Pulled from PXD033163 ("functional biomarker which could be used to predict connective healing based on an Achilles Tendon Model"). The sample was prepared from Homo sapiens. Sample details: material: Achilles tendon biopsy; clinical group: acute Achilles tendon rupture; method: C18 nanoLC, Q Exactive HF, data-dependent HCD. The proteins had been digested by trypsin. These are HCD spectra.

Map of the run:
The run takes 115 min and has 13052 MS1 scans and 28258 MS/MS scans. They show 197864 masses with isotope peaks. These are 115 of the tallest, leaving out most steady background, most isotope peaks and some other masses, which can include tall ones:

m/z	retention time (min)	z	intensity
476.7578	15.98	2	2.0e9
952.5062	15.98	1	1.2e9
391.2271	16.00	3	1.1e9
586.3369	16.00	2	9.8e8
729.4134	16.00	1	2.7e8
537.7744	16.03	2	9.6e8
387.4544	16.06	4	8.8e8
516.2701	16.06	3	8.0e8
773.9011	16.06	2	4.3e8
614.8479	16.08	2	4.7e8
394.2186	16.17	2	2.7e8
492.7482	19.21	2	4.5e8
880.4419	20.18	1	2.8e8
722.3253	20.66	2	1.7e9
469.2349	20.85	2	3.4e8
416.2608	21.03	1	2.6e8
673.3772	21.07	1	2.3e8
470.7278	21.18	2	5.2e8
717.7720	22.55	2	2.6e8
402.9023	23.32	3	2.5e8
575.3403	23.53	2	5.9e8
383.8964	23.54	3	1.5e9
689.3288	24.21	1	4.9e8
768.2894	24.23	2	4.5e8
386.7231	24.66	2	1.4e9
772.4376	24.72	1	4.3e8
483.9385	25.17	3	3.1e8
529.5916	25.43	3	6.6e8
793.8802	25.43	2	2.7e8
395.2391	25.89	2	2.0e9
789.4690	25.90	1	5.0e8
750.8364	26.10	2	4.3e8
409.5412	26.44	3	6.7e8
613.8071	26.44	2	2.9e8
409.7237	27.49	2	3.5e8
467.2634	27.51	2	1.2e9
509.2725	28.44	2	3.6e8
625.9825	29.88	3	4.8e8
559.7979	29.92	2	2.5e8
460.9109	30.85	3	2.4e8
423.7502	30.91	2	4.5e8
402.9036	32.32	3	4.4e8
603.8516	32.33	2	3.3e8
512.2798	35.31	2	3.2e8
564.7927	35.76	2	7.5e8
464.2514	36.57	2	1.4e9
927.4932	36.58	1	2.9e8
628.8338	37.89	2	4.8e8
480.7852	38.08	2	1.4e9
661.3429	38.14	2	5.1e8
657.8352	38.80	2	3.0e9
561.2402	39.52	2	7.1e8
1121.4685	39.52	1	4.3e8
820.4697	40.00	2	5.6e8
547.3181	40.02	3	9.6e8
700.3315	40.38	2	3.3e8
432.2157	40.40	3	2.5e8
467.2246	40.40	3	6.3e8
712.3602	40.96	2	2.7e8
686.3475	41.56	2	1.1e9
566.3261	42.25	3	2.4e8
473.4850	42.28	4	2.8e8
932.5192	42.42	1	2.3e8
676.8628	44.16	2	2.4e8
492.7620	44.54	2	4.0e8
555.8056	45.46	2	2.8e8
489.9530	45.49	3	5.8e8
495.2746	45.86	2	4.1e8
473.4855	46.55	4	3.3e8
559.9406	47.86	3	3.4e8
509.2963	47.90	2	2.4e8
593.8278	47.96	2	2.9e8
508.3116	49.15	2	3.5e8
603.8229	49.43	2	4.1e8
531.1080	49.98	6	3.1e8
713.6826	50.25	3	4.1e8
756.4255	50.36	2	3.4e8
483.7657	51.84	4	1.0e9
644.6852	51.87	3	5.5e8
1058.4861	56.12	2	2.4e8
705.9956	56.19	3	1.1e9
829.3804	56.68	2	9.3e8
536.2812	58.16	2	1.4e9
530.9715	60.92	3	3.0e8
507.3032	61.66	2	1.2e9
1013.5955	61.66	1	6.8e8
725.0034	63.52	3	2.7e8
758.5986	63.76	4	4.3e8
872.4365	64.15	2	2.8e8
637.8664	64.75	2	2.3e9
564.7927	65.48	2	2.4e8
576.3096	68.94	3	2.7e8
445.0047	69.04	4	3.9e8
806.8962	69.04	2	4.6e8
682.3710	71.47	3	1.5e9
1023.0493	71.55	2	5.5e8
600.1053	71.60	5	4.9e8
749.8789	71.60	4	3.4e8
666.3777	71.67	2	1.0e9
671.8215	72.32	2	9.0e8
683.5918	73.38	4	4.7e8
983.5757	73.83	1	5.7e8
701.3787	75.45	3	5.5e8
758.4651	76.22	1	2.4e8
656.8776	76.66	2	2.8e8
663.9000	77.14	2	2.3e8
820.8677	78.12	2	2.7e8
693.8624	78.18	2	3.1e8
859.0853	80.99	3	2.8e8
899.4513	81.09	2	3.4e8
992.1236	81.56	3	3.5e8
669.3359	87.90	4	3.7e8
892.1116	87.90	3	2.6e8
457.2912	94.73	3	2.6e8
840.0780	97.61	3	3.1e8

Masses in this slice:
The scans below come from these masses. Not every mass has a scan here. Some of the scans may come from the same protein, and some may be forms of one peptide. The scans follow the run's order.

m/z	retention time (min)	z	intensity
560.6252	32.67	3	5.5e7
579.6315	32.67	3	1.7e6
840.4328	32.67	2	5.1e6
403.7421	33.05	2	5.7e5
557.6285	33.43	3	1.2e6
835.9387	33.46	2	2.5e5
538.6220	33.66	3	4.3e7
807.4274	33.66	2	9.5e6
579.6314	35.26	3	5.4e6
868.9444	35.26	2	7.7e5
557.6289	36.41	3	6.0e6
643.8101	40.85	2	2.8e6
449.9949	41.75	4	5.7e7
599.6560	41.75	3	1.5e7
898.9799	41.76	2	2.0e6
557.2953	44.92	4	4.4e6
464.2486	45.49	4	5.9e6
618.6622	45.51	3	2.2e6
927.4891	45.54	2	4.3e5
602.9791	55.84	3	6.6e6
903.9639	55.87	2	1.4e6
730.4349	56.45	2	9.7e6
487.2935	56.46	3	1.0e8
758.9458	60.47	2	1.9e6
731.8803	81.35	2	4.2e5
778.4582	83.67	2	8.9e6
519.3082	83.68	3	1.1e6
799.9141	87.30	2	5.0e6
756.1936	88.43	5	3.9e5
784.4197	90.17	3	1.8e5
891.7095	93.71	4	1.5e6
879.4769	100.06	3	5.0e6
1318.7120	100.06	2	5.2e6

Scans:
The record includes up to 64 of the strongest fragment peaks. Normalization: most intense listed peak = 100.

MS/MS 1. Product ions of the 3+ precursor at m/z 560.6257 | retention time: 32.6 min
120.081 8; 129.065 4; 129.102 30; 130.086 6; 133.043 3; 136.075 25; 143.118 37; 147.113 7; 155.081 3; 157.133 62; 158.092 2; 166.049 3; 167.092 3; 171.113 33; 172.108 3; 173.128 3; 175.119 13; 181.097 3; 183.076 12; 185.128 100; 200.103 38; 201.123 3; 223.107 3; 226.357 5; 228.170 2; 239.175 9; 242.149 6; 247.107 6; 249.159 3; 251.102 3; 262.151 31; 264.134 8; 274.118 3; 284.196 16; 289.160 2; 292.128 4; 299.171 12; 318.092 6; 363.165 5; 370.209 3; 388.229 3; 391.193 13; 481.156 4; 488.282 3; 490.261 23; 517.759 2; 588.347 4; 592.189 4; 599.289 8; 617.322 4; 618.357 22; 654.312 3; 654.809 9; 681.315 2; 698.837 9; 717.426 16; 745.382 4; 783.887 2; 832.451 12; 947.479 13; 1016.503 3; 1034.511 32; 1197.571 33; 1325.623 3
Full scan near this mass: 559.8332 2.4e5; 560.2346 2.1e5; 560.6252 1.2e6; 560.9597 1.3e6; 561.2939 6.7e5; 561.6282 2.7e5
Fragment assignments:
136.075	immonium Y
143.118	internal AV-CO
157.133	a2+
158.092	y1-NH3+
171.113	internal AV
172.108	internal AQ-CO
175.119	y1+
185.128	b2+
200.103	internal AQ
223.107	internal YS-CO
228.170	internal VK
242.149	internal AVA
251.102	internal YS
262.151	y2+
264.134	internal QY-CO
284.196	b3+
292.128	internal QY
299.171	internal VAQ
318.092	internal SDD
363.165	internal AQY
370.209	internal AVAQ
391.193	y3+
481.156	internal YSDD
490.261	y4+
517.759	y9++
599.289	y10++
618.357	y5+
654.312	y11-H2O++
654.809	y11-NH3++
698.837	y12++
717.426	y6+
783.887	y14++
832.451	y7+
947.479	y8+
1016.503	y9-H2O+
1034.511	y9+
1197.571	y10+
1325.623	y11+
Ranking:
  IAVAQYSDDVKVESR (99%)

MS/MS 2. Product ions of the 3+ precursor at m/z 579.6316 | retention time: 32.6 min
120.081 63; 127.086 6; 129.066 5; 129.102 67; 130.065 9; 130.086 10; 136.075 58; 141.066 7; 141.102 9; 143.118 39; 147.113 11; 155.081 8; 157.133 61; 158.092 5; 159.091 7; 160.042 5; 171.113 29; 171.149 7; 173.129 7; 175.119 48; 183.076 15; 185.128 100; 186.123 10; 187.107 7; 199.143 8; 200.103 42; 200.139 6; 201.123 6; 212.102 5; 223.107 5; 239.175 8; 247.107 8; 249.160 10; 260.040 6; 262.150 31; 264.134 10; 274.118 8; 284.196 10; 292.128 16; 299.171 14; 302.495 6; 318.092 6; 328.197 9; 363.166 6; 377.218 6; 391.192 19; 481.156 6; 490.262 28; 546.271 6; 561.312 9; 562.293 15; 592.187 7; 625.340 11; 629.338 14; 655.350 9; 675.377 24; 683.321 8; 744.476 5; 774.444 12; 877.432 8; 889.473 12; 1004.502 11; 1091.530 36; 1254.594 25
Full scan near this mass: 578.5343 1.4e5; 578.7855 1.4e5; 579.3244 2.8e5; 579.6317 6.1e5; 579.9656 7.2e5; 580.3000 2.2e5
Relative to scan 1, the neutral mass is about 57.02 Da heavier. Recurring here: scan 1's b2+, b3+, y1+, y2+, y3+ and y4+. Moved by the same mass: scan 1's y5+ to 675.377, y6+ to 774.444, y7+ to 889.473, y8+ to 1004.502, y9+ to 1091.530.
Fragment assignments:
136.075	immonium Y
143.118	internal AV-CO
157.133	a2+
158.092	y1-NH3+
171.113	internal AV
175.119	y1+
185.128	b2+
200.103	internal AQ
262.150	y2+
264.134	internal QY-CO
284.196	b3+
292.128	internal QY
299.171	internal VAQ
318.092	internal SDD
363.166	internal AQY
391.192	y3+
481.156	internal YSDD
490.262	y4+
546.271	y9++
675.377	y5+
683.321	y11-NH3++
774.444	y6+
889.473	y7+
1004.502	y8+
1091.530	y9+
1254.594	y10+
Ranking:
  IAVAQYSDDVK[+57.0215]VESR (90%)

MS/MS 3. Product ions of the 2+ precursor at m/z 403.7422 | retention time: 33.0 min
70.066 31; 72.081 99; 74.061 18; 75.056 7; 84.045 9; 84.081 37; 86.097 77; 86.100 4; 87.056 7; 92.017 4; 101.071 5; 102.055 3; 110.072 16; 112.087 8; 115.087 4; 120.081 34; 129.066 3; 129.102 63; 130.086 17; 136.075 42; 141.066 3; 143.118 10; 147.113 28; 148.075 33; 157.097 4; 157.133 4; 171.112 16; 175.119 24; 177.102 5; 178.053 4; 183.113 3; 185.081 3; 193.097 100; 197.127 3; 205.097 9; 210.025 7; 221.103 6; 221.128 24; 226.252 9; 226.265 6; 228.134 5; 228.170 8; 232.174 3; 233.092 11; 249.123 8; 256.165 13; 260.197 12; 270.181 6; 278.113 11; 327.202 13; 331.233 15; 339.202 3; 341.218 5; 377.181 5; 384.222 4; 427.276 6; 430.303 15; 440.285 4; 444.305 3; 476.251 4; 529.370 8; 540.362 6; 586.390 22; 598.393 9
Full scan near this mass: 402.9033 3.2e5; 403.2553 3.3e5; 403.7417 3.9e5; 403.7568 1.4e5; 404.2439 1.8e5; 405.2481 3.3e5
Fragment assignments:
72.081	immonium V
84.081	immonium K-NH3
86.097	immonium L/I
129.102	y1-H2O+
130.086	y1-NH3+
136.075	immonium Y
143.118	internal VA-CO
147.113	y1+
157.097	internal GV
171.112	internal VA
193.097	a1+
256.165	internal GVV
260.197	y2+
270.181	internal VVA
278.113	b2+
327.202	internal GVVA
331.233	y3+
377.181	b3+
430.303	y4+
476.251	b4+
529.370	y5+
586.390	y6+
Ranking:
  [+57.0215]-YGVVALK (90%)

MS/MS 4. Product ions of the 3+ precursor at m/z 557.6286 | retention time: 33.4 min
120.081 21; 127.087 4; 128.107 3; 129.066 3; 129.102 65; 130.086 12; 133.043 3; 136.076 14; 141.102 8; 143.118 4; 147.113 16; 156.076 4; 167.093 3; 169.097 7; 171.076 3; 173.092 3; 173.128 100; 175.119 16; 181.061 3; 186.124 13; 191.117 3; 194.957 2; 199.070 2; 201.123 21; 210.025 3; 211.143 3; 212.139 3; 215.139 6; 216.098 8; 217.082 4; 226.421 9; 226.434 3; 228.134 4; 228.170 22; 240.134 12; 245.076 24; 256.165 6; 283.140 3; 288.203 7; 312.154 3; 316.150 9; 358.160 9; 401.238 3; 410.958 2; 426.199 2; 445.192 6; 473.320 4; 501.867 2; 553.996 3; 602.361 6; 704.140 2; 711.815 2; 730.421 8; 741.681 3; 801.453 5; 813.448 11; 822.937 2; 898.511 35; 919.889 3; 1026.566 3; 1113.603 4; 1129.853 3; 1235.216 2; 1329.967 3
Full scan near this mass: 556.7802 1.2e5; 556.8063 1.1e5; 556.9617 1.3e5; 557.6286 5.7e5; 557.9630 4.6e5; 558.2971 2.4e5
Fragment assignments:
173.128	a2+
175.119	y1+
201.123	b2+
316.150	b3+
358.160	internal LDE
426.199	internal PAQE
445.192	b4+
473.320	y3+
602.361	y4+
730.421	y5+
801.453	y6+
898.511	y7+
1026.566	y8+
1113.603	y9+
Ranking:
  SLDEISQPAQELK[+57.0215]R (70%)
  something else (30%)

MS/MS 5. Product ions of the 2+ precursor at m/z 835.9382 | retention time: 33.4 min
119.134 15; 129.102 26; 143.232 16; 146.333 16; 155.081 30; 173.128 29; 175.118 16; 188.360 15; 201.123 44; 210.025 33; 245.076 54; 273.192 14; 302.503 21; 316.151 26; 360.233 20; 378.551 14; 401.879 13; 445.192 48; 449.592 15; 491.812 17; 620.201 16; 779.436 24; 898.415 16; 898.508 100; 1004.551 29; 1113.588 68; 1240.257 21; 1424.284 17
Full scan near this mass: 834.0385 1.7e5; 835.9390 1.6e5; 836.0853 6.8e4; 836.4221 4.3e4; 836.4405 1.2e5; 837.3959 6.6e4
Fragment assignments:
173.128	a2+
175.118	y1+
201.123	b2+
245.076	internal DE
316.151	b3+
360.233	y2+
445.192	b4+
898.508	y7+
1113.588	y9+
Ranking:
  SLDEISQPAQELK[+57.0215]R (70%)
  SLDEISQPAQE[+57.0215]LKR (5%)
  something else (25%)

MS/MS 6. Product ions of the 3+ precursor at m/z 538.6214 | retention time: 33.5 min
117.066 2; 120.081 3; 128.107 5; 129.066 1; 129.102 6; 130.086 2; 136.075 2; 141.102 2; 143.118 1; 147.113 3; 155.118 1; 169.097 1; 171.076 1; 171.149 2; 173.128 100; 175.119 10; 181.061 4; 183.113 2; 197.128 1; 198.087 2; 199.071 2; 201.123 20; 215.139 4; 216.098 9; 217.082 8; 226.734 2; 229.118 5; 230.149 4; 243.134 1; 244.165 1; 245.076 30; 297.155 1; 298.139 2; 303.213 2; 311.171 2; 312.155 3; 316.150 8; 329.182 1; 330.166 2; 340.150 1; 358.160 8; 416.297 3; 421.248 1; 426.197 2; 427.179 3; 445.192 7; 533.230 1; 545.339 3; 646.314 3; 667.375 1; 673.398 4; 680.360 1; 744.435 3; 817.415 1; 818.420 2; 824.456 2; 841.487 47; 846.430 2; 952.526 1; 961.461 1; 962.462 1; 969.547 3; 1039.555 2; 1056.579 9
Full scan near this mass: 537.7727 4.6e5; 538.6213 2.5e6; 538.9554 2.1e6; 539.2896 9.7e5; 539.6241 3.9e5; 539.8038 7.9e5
Fragment assignments:
141.102	internal PA-CO
169.097	internal PA
173.128	a2+
175.119	y1+
183.113	b2-H2O+
198.087	internal SQ-H2O
201.123	b2+
215.139	internal EI-CO
216.098	internal SQ
217.082	internal DE-CO
229.118	internal LD
243.134	internal EI
245.076	internal DE
297.155	internal QPA
298.139	b3-H2O+
303.213	y2+
311.171	internal ISQ-H2O
312.155	internal EIS-H2O
316.150	b3+
329.182	internal ISQ
330.166	internal EIS
340.150	internal LDE-H2O
358.160	internal LDE
416.297	y3+
421.248	y7++
426.197	internal PAQE
427.179	b4-H2O+
445.192	b4+
545.339	y4+
667.375	internal PAQELK
673.398	y5+
744.435	y6+
824.456	y7-NH3+
841.487	y7+
952.526	y8-NH3+
969.547	y8+
1039.555	y9-NH3+
1056.579	y9+
Ranking:
  SLDEISQPAQELKR (99%)

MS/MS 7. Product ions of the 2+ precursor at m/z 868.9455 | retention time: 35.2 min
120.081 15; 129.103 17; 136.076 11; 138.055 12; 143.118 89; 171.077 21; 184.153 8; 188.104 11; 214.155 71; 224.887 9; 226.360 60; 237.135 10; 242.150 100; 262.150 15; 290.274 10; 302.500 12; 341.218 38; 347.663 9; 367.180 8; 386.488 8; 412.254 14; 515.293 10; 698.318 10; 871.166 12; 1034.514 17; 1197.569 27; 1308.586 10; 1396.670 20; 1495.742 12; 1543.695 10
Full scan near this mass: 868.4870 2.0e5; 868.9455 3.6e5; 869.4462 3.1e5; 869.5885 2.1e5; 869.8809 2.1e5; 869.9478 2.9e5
Fragment assignments:
136.076	immonium Y
143.118	a1+
214.155	a2+
242.150	b2+
262.150	y2+
341.218	b3+
412.254	b4+
1034.514	y9+
1197.569	y10+
1396.670	y12+
1495.742	y13+
Ranking:
  [+57.0215]-IAVAQYSDDVKVESR (40%)
  something else (60%)

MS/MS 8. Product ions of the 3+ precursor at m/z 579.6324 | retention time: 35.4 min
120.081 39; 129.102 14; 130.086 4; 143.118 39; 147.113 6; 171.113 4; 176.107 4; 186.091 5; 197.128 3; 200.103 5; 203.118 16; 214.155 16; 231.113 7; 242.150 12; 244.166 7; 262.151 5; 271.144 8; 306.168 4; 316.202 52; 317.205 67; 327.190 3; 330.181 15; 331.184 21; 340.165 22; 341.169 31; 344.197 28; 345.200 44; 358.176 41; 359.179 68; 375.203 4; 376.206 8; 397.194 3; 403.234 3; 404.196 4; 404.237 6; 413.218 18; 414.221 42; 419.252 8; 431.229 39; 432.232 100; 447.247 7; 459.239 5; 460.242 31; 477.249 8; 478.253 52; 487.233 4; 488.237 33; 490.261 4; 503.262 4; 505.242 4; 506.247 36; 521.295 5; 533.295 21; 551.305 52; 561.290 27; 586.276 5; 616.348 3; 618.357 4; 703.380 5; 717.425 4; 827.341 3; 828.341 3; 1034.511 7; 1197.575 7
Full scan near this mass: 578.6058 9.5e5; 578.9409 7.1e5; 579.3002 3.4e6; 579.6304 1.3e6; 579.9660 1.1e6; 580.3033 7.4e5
Fragment assignments:
143.118	a1+
171.113	b1+
214.155	a2+
242.150	b2+
262.151	y2+
490.261	y4+
618.357	y5+
703.380	b6+
717.425	y6+
1034.511	y9+
1197.575	y10+
Ranking:
  [+57.0215]-IAVAQYSDDVKVESR (35%)
  something else (65%)

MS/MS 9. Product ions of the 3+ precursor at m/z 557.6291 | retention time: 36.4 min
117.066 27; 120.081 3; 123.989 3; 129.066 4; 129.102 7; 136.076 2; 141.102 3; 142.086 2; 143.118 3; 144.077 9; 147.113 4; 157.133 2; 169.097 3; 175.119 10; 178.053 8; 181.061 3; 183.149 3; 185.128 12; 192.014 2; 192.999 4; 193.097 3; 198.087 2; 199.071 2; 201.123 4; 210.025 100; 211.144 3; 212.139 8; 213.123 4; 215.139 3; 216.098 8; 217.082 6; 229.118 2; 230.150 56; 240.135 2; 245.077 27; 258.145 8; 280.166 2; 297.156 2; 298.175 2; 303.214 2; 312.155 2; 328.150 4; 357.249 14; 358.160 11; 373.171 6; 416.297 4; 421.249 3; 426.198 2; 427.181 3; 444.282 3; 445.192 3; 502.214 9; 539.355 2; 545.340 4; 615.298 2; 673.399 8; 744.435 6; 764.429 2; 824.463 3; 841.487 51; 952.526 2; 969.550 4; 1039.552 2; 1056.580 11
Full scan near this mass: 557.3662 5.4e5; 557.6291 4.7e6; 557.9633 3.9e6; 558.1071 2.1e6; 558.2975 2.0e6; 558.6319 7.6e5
Relative to scan 6, this peptide measures about 57.02 Da heavier. The peaks in common include that scan's y3+, y4+, y5+, y6+, y7+, y7++, y8+ and y9+. Moved by the same mass: that scan's b2+ to 258.145, b3+ to 373.171, b4+ to 502.214.
Fragment assignments:
117.066	a1+
141.102	internal PA-CO
169.097	internal PA
175.119	y1+
198.087	internal SQ-H2O
201.123	internal IS
216.098	internal SQ
217.082	internal DE-CO
229.118	internal LD
230.150	a2+
240.135	b2-H2O+
245.077	internal DE
258.145	b2+
297.156	internal QPA
303.214	y2+
358.160	internal LDE
373.171	b3+
416.297	y3+
421.249	y7++
426.198	internal PAQE
445.192	internal DEIS
502.214	b4+
545.340	y4+
615.298	b5+
673.399	y5+
744.435	y6+
824.463	y7-NH3+
841.487	y7+
952.526	y8-NH3+
969.550	y8+
1039.552	y9-NH3+
1056.580	y9+
Ranking:
  [+57.0215]-SLDEISQPAQELKR (75%)
  something else (25%)

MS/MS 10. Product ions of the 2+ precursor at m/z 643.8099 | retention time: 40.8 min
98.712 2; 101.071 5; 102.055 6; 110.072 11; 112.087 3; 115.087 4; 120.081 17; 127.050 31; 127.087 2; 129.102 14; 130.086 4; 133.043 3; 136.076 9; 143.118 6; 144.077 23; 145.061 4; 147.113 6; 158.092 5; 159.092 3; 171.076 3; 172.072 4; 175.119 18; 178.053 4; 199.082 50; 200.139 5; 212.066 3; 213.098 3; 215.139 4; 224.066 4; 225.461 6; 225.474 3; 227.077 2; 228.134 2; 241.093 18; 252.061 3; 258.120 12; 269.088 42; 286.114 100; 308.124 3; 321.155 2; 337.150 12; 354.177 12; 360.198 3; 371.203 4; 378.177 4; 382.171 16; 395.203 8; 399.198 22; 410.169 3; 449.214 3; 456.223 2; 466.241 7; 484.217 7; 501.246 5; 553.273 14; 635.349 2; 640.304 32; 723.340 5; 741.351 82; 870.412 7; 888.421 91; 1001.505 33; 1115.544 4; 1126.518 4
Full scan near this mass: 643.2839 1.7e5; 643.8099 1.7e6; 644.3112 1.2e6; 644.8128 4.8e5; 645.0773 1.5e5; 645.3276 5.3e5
Fragment assignments:
112.087	immonium R-NH3
120.081	immonium F
136.076	immonium Y
144.077	a1+
158.092	y1-NH3+
172.072	b1+
175.119	y1+
200.139	internal NL-CO
228.134	internal NL
258.120	a2+
269.088	b2-NH3+
286.114	b2+
321.155	y2-NH3+
371.203	a3+
378.177	y3-NH3+
382.171	b3-NH3+
395.203	y3+
399.198	b3+
449.214	y4-NH3+
466.241	y4+
553.273	y5+
640.304	y6+
723.340	y7-H2O+
741.351	y7+
870.412	y8-H2O+
888.421	y8+
1001.505	y9+
1115.544	y10+
Ranking:
  [+57.0215]-NNLFTSSAGYR (85%)
  something else (15%)

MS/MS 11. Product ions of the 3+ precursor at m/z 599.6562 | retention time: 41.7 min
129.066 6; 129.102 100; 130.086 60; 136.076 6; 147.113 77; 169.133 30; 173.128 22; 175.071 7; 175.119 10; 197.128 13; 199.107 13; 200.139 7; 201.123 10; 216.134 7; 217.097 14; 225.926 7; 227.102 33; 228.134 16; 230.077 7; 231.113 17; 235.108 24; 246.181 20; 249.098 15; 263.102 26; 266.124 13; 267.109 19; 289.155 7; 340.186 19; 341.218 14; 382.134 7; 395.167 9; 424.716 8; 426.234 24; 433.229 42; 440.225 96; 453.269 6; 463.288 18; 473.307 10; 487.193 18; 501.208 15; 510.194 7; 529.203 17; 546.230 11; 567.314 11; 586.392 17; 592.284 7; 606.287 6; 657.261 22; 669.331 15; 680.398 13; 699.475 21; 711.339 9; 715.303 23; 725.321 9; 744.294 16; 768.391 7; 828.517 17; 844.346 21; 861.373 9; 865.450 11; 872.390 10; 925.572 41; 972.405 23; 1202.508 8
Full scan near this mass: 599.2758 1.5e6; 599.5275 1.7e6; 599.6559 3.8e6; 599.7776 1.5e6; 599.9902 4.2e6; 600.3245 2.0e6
Fragment assignments:
129.102	y1-H2O+
130.086	y1-NH3+
147.113	y1+
235.108	a2+
246.181	y2+
263.102	b2+
340.186	internal PEI
341.218	internal ILN
382.134	internal DEH
395.167	internal EHQ
453.269	internal PEIL
463.288	y8++
473.307	y4+
501.208	a4+
510.194	internal DEHQ
529.203	b4+
567.314	internal PEILN
586.392	y5+
606.287	b10++
657.261	b5+
680.398	internal PEILNL
699.475	y6+
711.339	b12-NH3++
744.294	b6+
828.517	y7+
872.390	b7+
925.572	y8+
Ranking:
  FDEHQSKPEILNLVK (99%)

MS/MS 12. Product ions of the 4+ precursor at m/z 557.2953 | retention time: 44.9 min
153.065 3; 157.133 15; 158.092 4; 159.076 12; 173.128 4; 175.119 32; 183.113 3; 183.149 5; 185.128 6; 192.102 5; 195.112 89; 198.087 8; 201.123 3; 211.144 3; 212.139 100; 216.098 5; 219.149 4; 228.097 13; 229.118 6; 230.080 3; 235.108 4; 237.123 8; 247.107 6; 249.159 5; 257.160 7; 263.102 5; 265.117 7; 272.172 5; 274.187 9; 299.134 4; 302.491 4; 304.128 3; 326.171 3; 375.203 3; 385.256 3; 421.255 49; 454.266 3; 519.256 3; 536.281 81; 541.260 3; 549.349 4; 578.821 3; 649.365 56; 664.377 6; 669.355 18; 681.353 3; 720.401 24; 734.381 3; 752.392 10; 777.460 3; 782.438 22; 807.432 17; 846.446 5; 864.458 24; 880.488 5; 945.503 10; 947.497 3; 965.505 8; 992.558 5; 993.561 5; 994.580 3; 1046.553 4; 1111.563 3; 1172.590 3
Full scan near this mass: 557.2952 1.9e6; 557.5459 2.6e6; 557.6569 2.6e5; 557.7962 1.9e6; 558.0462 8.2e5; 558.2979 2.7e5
Fragment assignments:
157.133	internal AL-CO
158.092	y1-NH3+
159.076	internal SA
175.119	y1+
183.149	internal PL-CO
185.128	internal AL
198.087	internal GSA-H2O
201.123	internal LD-CO
211.144	internal PL
216.098	internal GSA
229.118	internal LD
235.108	internal DF-CO
237.123	internal YT-CO
247.107	internal YT-H2O
257.160	y2-NH3+
263.102	internal DF
265.117	internal YT
274.187	y2+
326.171	internal PLD
421.255	y3+
454.266	internal KPLD
519.256	y4-NH3+
536.281	y4+
541.260	internal PLDGSA
649.365	y5+
720.401	y6+
807.432	y7+
846.446	y8-H2O+
864.458	y8+
947.497	y9-H2O+
965.505	y9+
Ranking:
  [+57.0215]-KMKPLDGSALYTGSALDFVR (30%)
  something else (70%)

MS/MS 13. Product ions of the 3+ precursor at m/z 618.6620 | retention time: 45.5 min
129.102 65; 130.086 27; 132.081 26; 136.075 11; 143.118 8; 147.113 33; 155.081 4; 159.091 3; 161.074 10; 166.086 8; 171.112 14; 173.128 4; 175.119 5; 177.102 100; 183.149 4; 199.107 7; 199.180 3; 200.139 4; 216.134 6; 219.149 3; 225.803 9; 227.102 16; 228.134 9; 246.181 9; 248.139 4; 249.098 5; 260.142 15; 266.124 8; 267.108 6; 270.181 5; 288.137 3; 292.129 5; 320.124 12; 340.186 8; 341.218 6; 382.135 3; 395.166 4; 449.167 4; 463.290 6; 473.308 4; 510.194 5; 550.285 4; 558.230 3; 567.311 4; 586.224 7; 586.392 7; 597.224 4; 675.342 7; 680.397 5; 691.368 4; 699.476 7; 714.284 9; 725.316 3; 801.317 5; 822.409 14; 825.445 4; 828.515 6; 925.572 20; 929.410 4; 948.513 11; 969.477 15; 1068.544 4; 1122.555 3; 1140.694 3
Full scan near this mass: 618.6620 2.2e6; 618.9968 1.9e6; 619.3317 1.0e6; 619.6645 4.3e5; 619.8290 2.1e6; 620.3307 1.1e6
Relative to scan 11, this peptide measures about 57.02 Da heavier. Shared peaks include scan 11's y1+, y2+, y4+, y5+, y6+, y7+, y8+ and y8++. Moved by the same mass: that scan's b2+ to 320.124, b4+ to 586.224, b5+ to 714.284, b6+ to 801.317, b7+ to 929.410.
Fragment assignments:
129.102	y1-H2O+
130.086	y1-NH3+
147.113	y1+
177.102	a1+
199.107	internal PE-CO
200.139	internal LN-CO
216.134	internal SK
227.102	internal PE
228.134	internal LN
246.181	y2+
249.098	internal EH-H2O
266.124	internal HQ
267.108	internal EH
292.129	a2+
320.124	b2+
340.186	internal PEI
341.218	internal ILN
382.135	internal DEH
395.166	internal EHQ
449.167	b3+
463.290	y8++
473.308	y4+
510.194	internal DEHQ
558.230	a4+
567.311	internal PEILN
586.224	b4+
586.392	y5+
680.397	internal PEILNL
699.476	y6+
714.284	b5+
801.317	b6+
825.445	y14++
828.515	y7+
925.572	y8+
929.410	b7+
1140.694	y10+
Ranking:
  [+57.0215]-FDEHQSKPEILNLVK (90%)

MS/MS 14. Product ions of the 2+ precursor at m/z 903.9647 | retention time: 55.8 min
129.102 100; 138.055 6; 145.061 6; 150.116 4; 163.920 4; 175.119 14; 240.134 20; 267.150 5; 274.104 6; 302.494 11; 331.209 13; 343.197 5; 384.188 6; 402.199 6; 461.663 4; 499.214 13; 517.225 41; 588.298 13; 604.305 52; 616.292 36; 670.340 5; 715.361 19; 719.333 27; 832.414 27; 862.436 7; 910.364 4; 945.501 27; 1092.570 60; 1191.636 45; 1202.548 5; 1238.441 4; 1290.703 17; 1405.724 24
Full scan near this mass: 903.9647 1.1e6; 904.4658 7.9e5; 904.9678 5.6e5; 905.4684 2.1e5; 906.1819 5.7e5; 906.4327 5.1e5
Fragment assignments:
145.061	b2+
175.119	y1+
274.104	b3+
331.209	y3+
343.197	internal KDV
384.188	b4-H2O+
402.199	b4+
499.214	b5-H2O+
517.225	b5+
588.298	a6+
604.305	y6+
616.292	b6+
715.361	b7+
719.333	y7+
832.414	y8+
862.436	b8+
945.501	y9+
1092.570	y10+
1191.636	y11+
1290.703	y12+
1405.724	y13+
Ranking:
  SGEKDVVFLLDGSEGVR (99%)

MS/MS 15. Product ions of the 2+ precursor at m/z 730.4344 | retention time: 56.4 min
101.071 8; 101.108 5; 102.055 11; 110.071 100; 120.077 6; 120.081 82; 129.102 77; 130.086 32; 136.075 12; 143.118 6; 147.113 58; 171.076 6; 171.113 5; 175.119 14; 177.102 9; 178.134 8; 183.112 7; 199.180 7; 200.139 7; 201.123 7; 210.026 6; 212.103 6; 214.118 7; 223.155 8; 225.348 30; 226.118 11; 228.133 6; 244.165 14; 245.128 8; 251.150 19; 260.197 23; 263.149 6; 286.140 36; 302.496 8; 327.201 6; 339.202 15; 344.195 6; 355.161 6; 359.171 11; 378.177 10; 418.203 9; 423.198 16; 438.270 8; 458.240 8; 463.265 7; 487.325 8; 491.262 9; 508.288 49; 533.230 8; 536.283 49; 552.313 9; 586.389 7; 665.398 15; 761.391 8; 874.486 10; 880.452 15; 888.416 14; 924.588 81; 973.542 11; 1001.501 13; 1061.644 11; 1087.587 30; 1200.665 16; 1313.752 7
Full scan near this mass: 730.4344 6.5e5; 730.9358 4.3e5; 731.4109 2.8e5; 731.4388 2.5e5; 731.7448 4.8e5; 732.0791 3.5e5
Fragment assignments:
101.071	immonium Q
101.108	immonium K
110.071	immonium H
129.102	y1-H2O+
130.086	y1-NH3+
143.118	a2+
147.113	y1+
171.113	b2+
200.139	internal NL-CO
214.118	internal VN
223.155	internal LH-CO
226.118	internal PQ
228.133	internal NL
251.150	internal LH
260.197	y2+
286.140	b3+
327.201	internal IVN
339.202	internal PQI
423.198	internal GDLH
438.270	internal PQIV
487.325	y4+
508.288	a5+
536.283	b5+
552.313	internal PQIVN
586.389	y5+
665.398	internal PQIVNL
761.391	b7+
924.588	y8+
973.542	b9+
1061.644	y9+
1087.587	b10+
1200.665	b11+
1313.752	b12+
Ranking:
  IGDLHPQIVNLLK (99%)

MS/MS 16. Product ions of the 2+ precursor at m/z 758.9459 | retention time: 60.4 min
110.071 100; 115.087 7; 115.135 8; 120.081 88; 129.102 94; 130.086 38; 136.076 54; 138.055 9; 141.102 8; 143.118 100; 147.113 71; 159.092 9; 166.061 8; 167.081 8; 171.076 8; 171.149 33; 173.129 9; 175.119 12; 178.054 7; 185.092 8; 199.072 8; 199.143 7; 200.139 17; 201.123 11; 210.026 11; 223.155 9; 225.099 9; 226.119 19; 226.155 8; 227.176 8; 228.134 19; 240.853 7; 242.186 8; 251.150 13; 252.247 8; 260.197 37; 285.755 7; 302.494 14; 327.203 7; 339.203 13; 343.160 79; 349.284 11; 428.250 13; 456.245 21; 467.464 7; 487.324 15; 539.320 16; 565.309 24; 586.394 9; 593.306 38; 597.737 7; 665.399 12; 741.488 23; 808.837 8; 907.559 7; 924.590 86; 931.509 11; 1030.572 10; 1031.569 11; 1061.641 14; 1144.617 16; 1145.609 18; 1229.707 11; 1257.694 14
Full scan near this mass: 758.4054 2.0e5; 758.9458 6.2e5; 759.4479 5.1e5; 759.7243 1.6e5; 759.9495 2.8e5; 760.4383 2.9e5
Relative to scan 15, this peptide measures about 57.02 Da heavier. Recurring here: that scan's y1+, y2+, y4+, y5+, y8+ and y9+. Shifted by that mass: scan 15's b2+ to 228.134, b3+ to 343.160, b5+ to 593.306, b9+ to 1030.572, b10+ to 1144.617.
Fragment assignments:
110.071	immonium H
129.102	y1-H2O+
130.086	y1-NH3+
143.118	a1+
147.113	y1+
200.139	a2+
223.155	internal LH-CO
226.119	internal PQ
227.176	internal LL
228.134	b2+
242.186	y2-H2O+
251.150	internal LH
260.197	y2+
327.203	internal IVN
339.203	internal PQI
343.160	b3+
428.250	a4+
456.245	b4+
487.324	y4+
565.309	a5+
586.394	y5+
593.306	b5+
665.399	internal PQIVNL
907.559	y8-NH3+
924.590	y8+
931.509	b8+
1030.572	b9+
1031.569	b9+ isotope
1061.641	y9+
1144.617	b10+
1229.707	a11+
1257.694	b11+
Ranking:
  [+57.0215]-IGDLHPQIVNLLK (75%)
  something else (25%)

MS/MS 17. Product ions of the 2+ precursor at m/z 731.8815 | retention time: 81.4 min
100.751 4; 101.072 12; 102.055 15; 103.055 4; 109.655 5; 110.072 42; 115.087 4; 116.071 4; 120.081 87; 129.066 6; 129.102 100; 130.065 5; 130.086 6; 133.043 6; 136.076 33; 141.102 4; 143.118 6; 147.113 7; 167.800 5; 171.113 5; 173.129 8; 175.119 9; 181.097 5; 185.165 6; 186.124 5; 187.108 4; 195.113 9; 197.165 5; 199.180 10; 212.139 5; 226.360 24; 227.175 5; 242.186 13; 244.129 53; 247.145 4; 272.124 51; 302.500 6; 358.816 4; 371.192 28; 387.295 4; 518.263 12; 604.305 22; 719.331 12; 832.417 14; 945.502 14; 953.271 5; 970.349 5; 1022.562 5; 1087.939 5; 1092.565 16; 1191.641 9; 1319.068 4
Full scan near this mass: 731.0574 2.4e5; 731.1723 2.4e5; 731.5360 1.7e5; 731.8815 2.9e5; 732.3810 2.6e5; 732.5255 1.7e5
Compared with scan 14, this peptide measures about 344.17 Da lighter. The peaks in common include scan 14's y1+, y6+, y7+, y8+, y9+, y10+ and y11+. Shifted by that mass: scan 14's b6+ to 272.124 (b2+ here), b7+ to 371.192 (b3+ here), b8+ to 518.263 (b4+ here).
Fragment assignments:
102.055	immonium E
120.081	immonium F
175.119	y1+
199.180	internal LL-CO
227.175	internal LL
244.129	a2+
247.145	internal VF
272.124	b2+
371.192	b3+
518.263	b4+
604.305	y6+
719.331	y7+
832.417	y8+
945.502	y9+
1092.565	y10+
1191.641	y11+
Ranking:
  [+57.0215]-DVVFLLDGSEGVR (60%)
  D[+57.0215]VVFLLDGSEGVR (10%)
  something else (30%)

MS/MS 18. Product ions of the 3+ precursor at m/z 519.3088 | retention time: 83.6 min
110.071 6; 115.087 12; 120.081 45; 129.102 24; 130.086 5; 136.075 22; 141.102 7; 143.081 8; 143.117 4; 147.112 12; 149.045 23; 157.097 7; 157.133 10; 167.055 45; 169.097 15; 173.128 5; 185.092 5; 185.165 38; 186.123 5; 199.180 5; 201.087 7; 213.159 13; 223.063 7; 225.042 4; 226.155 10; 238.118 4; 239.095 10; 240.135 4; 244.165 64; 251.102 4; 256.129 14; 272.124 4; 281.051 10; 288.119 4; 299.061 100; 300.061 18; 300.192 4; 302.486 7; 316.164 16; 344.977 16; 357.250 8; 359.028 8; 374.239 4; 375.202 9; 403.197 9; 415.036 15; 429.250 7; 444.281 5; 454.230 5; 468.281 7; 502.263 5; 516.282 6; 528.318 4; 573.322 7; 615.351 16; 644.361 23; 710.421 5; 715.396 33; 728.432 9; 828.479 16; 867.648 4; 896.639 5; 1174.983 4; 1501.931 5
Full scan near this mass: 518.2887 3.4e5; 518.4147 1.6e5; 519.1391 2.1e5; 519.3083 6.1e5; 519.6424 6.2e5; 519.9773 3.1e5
Fragment assignments:
120.081	immonium F
129.102	y1-H2O+
130.086	y1-NH3+
147.112	y1+
185.165	a2+
213.159	b2+
226.155	y2-H2O+
238.118	internal SPA-H2O
244.165	y2+
256.129	internal SPA
272.124	internal AAE
288.119	internal AES
300.192	b3+
316.164	internal PAF
357.250	y3+
403.197	internal SPAF
429.250	internal PAFI
444.281	y4+
468.281	b5+
573.322	y5+
615.351	b6+
644.361	y6+
710.421	b7-H2O+
715.396	y7+
728.432	b7+
828.479	y8+
Ranking:
  VLSPAFILAAESLPK (99%)

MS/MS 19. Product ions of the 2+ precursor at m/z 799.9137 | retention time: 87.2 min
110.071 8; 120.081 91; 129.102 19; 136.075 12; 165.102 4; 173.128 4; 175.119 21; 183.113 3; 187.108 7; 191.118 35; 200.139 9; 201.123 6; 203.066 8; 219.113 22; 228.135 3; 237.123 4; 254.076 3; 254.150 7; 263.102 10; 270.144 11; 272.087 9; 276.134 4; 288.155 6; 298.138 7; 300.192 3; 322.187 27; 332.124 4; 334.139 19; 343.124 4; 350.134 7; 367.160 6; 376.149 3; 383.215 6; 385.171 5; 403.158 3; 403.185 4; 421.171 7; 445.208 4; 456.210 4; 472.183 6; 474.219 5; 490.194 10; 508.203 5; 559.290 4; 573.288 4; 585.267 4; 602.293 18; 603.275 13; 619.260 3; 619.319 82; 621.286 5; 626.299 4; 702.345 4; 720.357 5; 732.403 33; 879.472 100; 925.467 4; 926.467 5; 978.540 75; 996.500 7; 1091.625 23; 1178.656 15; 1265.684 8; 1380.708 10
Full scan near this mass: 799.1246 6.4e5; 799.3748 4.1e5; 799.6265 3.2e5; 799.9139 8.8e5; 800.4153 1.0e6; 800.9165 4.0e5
Fragment assignments:
120.081	immonium F
173.128	internal SL-CO
175.119	y1+
183.113	internal SL-H2O
191.118	a2+
201.123	internal SL
203.066	internal DS
219.113	b2+
263.102	internal FD
270.144	internal SSL-H2O
288.155	internal SSL
298.138	internal PAE
300.192	internal SLV
322.187	y2+
332.124	internal FDS-H2O
334.139	b3+
350.134	internal FDS
403.158	b4-H2O+
403.185	internal DSSL
421.171	b4+
445.208	internal PAEF
490.194	b5-H2O+
508.203	b5+
602.293	y5-NH3+
603.275	b6-H2O+
619.319	y5+
621.286	b6+
702.345	b7-H2O+
720.357	b7+
732.403	y6+
879.472	y7+
978.540	y8+
1091.625	y9+
1178.656	y10+
1265.684	y11+
1380.708	y12+
Ranking:
  AFDSSLVFIPAEFR (99%)

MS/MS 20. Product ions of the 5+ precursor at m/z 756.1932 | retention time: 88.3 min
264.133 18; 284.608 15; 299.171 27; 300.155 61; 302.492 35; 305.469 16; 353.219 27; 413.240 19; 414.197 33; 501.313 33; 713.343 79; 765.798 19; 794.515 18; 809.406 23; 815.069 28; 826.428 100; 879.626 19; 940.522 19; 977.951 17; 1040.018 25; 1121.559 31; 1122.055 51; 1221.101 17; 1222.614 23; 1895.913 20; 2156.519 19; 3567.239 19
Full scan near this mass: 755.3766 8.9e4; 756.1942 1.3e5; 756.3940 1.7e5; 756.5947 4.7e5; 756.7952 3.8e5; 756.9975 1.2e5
Fragment assignments:
299.171	internal IGQ
300.155	b2+
413.240	b3+
414.197	internal IGQD
501.313	y4+
713.343	b6+
809.406	b7-NH3+
826.428	b7+
1040.018	y17++
1121.559	y18++
1122.055	y18++ isotope
1221.101	y20++
Ranking:
  [+57.0215]-LEIGQDLIQVAVAQYADTVRPEFYFNTHPTKR (40%)
  something else (60%)

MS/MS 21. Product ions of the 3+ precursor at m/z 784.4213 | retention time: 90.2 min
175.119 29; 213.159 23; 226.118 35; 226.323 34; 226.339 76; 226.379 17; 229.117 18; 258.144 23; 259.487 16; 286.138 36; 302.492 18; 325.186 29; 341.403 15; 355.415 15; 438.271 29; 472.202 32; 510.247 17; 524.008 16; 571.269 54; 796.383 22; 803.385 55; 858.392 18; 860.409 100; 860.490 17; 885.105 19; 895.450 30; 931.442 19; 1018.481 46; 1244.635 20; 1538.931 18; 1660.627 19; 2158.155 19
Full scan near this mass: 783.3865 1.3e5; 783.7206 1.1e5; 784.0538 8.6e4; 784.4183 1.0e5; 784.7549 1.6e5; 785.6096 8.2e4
Fragment assignments:
175.119	y1+
213.159	internal VL
226.118	internal PQ
258.144	a2+
286.138	b2+
325.186	internal VPQ
438.271	internal PQVL
472.202	b4+
571.269	b5+
796.383	b7+
803.385	y7+
860.409	y8+
895.450	b8+
931.442	y9+
1018.481	y10+
1244.635	y12+
Ranking:
  [+57.0215]-VEEGVPQVLVLISAGPSSDEIR (65%)
  something else (35%)

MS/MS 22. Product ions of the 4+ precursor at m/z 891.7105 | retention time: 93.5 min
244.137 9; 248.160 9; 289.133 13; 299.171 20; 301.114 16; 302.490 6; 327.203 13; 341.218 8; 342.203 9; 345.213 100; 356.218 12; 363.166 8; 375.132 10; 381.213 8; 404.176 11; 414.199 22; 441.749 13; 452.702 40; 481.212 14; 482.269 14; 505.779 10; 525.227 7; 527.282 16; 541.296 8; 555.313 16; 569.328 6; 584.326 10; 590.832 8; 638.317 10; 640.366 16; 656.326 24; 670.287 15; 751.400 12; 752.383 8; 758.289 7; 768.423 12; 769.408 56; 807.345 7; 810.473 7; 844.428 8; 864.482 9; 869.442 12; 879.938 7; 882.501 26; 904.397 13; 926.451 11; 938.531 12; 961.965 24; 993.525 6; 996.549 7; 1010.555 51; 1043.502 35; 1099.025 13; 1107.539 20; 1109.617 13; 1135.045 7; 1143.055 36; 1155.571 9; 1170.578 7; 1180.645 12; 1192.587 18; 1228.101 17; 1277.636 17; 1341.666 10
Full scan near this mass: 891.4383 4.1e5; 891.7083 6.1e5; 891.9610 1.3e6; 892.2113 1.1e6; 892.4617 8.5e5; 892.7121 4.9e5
Fragment assignments:
248.160	y2+
299.171	internal IGQ
301.114	internal GQD
327.203	y3-H2O+
341.218	internal IQV
342.203	internal DLI
345.213	y3+
356.218	b3+
363.166	internal AQY
414.199	internal IGQD
482.269	y4+
541.296	b5+
638.317	b6-H2O+
656.326	b6+
751.400	b7-H2O+
752.383	b7-NH3+
769.408	b7+
844.428	y7+
864.482	b8-H2O+
882.501	b8+
926.451	y15++
961.965	y16++
993.525	b9-NH3+
1010.555	b9+
1043.502	y17++
1099.025	y18-NH3++
1107.539	y18++
1109.617	b10+
1143.055	y19++
1180.645	b11+
1192.587	y20++
1228.101	y21++
1277.636	y22++
1341.666	y23++
Ranking:
  LEIGQDLIQVAVAQYADTVRPEFYFNTHPTK (99%)

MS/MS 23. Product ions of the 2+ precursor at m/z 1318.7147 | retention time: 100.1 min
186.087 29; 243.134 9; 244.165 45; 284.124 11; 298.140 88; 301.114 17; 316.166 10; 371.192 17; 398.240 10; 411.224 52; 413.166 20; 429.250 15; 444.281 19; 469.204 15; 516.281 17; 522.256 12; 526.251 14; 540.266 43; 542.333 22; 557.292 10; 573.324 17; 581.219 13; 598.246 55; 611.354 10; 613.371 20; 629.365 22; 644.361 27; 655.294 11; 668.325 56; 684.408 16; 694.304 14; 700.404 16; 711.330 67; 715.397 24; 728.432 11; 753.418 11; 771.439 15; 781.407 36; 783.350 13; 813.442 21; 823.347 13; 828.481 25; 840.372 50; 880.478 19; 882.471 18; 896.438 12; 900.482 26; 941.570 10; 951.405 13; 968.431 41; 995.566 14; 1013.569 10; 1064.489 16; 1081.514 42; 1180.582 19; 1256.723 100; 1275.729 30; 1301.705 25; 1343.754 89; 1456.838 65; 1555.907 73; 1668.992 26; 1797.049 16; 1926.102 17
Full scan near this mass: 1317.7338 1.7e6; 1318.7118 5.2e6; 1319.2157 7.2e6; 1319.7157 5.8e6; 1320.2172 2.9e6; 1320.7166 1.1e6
Relative to scan 18, this peptide measures about 1080.51 Da heavier. Recurring here: that scan's y2+, y4+, y5+, y6+, y7+ and y8+.
Fragment assignments:
186.087	b2+
243.134	internal EL
244.165	y2+
284.124	internal ADP
298.140	internal PAE
301.114	b3+
316.166	internal PAF
371.192	internal LEQ
411.224	internal PAEL
413.166	internal DPAE
429.250	internal PAFI
444.281	y4+
469.204	b5+
540.266	internal PAELE
542.333	internal PAFIL
573.324	y5+
581.219	b6-NH3+
598.246	b6+
613.371	internal PAFILA
644.361	y6+
668.325	internal PAELEQ
694.304	b7-NH3+
711.330	b7+
715.397	y7+
823.347	b8-NH3+
828.481	y8+
840.372	b8+
941.570	y9+
951.405	b9-NH3+
968.431	b9+
1064.489	b10-NH3+
1081.514	b10+
1180.582	b11+
1256.723	y12+
1343.754	y13+
1456.838	y14+
1555.907	y15+
1668.992	y16+
1797.049	y17+
1926.102	y18+
Ranking:
  NADPAELEQIVLSPAFILAAESLPK (99%)

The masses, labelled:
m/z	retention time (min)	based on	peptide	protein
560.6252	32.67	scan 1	IAVAQYSDDVKVESR	COL6A3
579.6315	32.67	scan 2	IAVAQYSDDVK[+57.0215]VESR	COL6A3
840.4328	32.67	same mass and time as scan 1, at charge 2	IAVAQYSDDVKVESR	COL6A3
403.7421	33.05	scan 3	[+57.0215]-YGVVALK	COL6A3
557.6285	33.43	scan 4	SLDEISQPAQELK[+57.0215]R (uncertain)	COL6A3, if the peptide is right
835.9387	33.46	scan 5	SLDEISQPAQELK[+57.0215]R (uncertain)	COL6A3, if the peptide is right
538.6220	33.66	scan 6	SLDEISQPAQELKR	COL6A3
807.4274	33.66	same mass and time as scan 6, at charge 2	SLDEISQPAQELKR	COL6A3
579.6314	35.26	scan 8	[+57.0215]-IAVAQYSDDVKVESR (only a guess)	COL6A3, if the peptide is right
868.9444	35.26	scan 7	[+57.0215]-IAVAQYSDDVKVESR (only a guess)	COL6A3, if the peptide is right
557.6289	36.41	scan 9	[+57.0215]-SLDEISQPAQELKR (uncertain)	COL6A3, if the peptide is right
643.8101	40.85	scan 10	[+57.0215]-NNLFTSSAGYR	COL6A3
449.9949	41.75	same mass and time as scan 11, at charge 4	FDEHQSKPEILNLVK	COL6A3
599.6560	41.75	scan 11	FDEHQSKPEILNLVK	COL6A3
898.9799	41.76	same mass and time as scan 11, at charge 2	FDEHQSKPEILNLVK	COL6A3
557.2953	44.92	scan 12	[+57.0215]-KMKPLDGSALYTGSALDFVR (only a guess)	COL6A3, if the peptide is right
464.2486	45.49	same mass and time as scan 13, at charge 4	[+57.0215]-FDEHQSKPEILNLVK	COL6A3
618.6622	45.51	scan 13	[+57.0215]-FDEHQSKPEILNLVK	COL6A3
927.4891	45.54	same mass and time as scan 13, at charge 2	[+57.0215]-FDEHQSKPEILNLVK	COL6A3
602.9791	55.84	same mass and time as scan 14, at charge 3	SGEKDVVFLLDGSEGVR	COL6A3
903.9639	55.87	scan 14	SGEKDVVFLLDGSEGVR	COL6A3
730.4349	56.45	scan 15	IGDLHPQIVNLLK	COL6A3
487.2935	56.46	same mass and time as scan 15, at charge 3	IGDLHPQIVNLLK	COL6A3
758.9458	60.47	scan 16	[+57.0215]-IGDLHPQIVNLLK (uncertain)	COL6A3, if the peptide is right
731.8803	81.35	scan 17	[+57.0215]-DVVFLLDGSEGVR (uncertain)	COL6A3, if the peptide is right
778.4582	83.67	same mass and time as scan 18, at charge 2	VLSPAFILAAESLPK	COL6A3
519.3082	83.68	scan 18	VLSPAFILAAESLPK	COL6A3
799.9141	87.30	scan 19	AFDSSLVFIPAEFR	COL6A3
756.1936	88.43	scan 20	[+57.0215]-LEIGQDLIQVAVAQYADTVRPEFYFNTHPTKR (only a guess)	COL6A3, if the peptide is right
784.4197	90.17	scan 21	[+57.0215]-VEEGVPQVLVLISAGPSSDEIR (uncertain)	COL6A3, if the peptide is right
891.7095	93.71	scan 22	LEIGQDLIQVAVAQYADTVRPEFYFNTHPTK	COL6A3
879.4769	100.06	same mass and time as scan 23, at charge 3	NADPAELEQIVLSPAFILAAESLPK	COL6A3
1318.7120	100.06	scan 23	NADPAELEQIVLSPAFILAAESLPK	COL6A3

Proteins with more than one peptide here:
- Scans 1, 2, 3, 6, 10, 11, 13, 14, 15, 18, 19, 22 and 23: 11 peptides of Collagen alpha-3(VI) chain (COL6A3, P12111). These scans cover residues 364-370, 475-505, 534-544, 561-574, 596-609, 875-904, 977-1014 and 1025-1041 of its 3177 residues. Scans 4, 5, 7, 8, 9, 12, 16, 17, 20 and 21 may belong here too.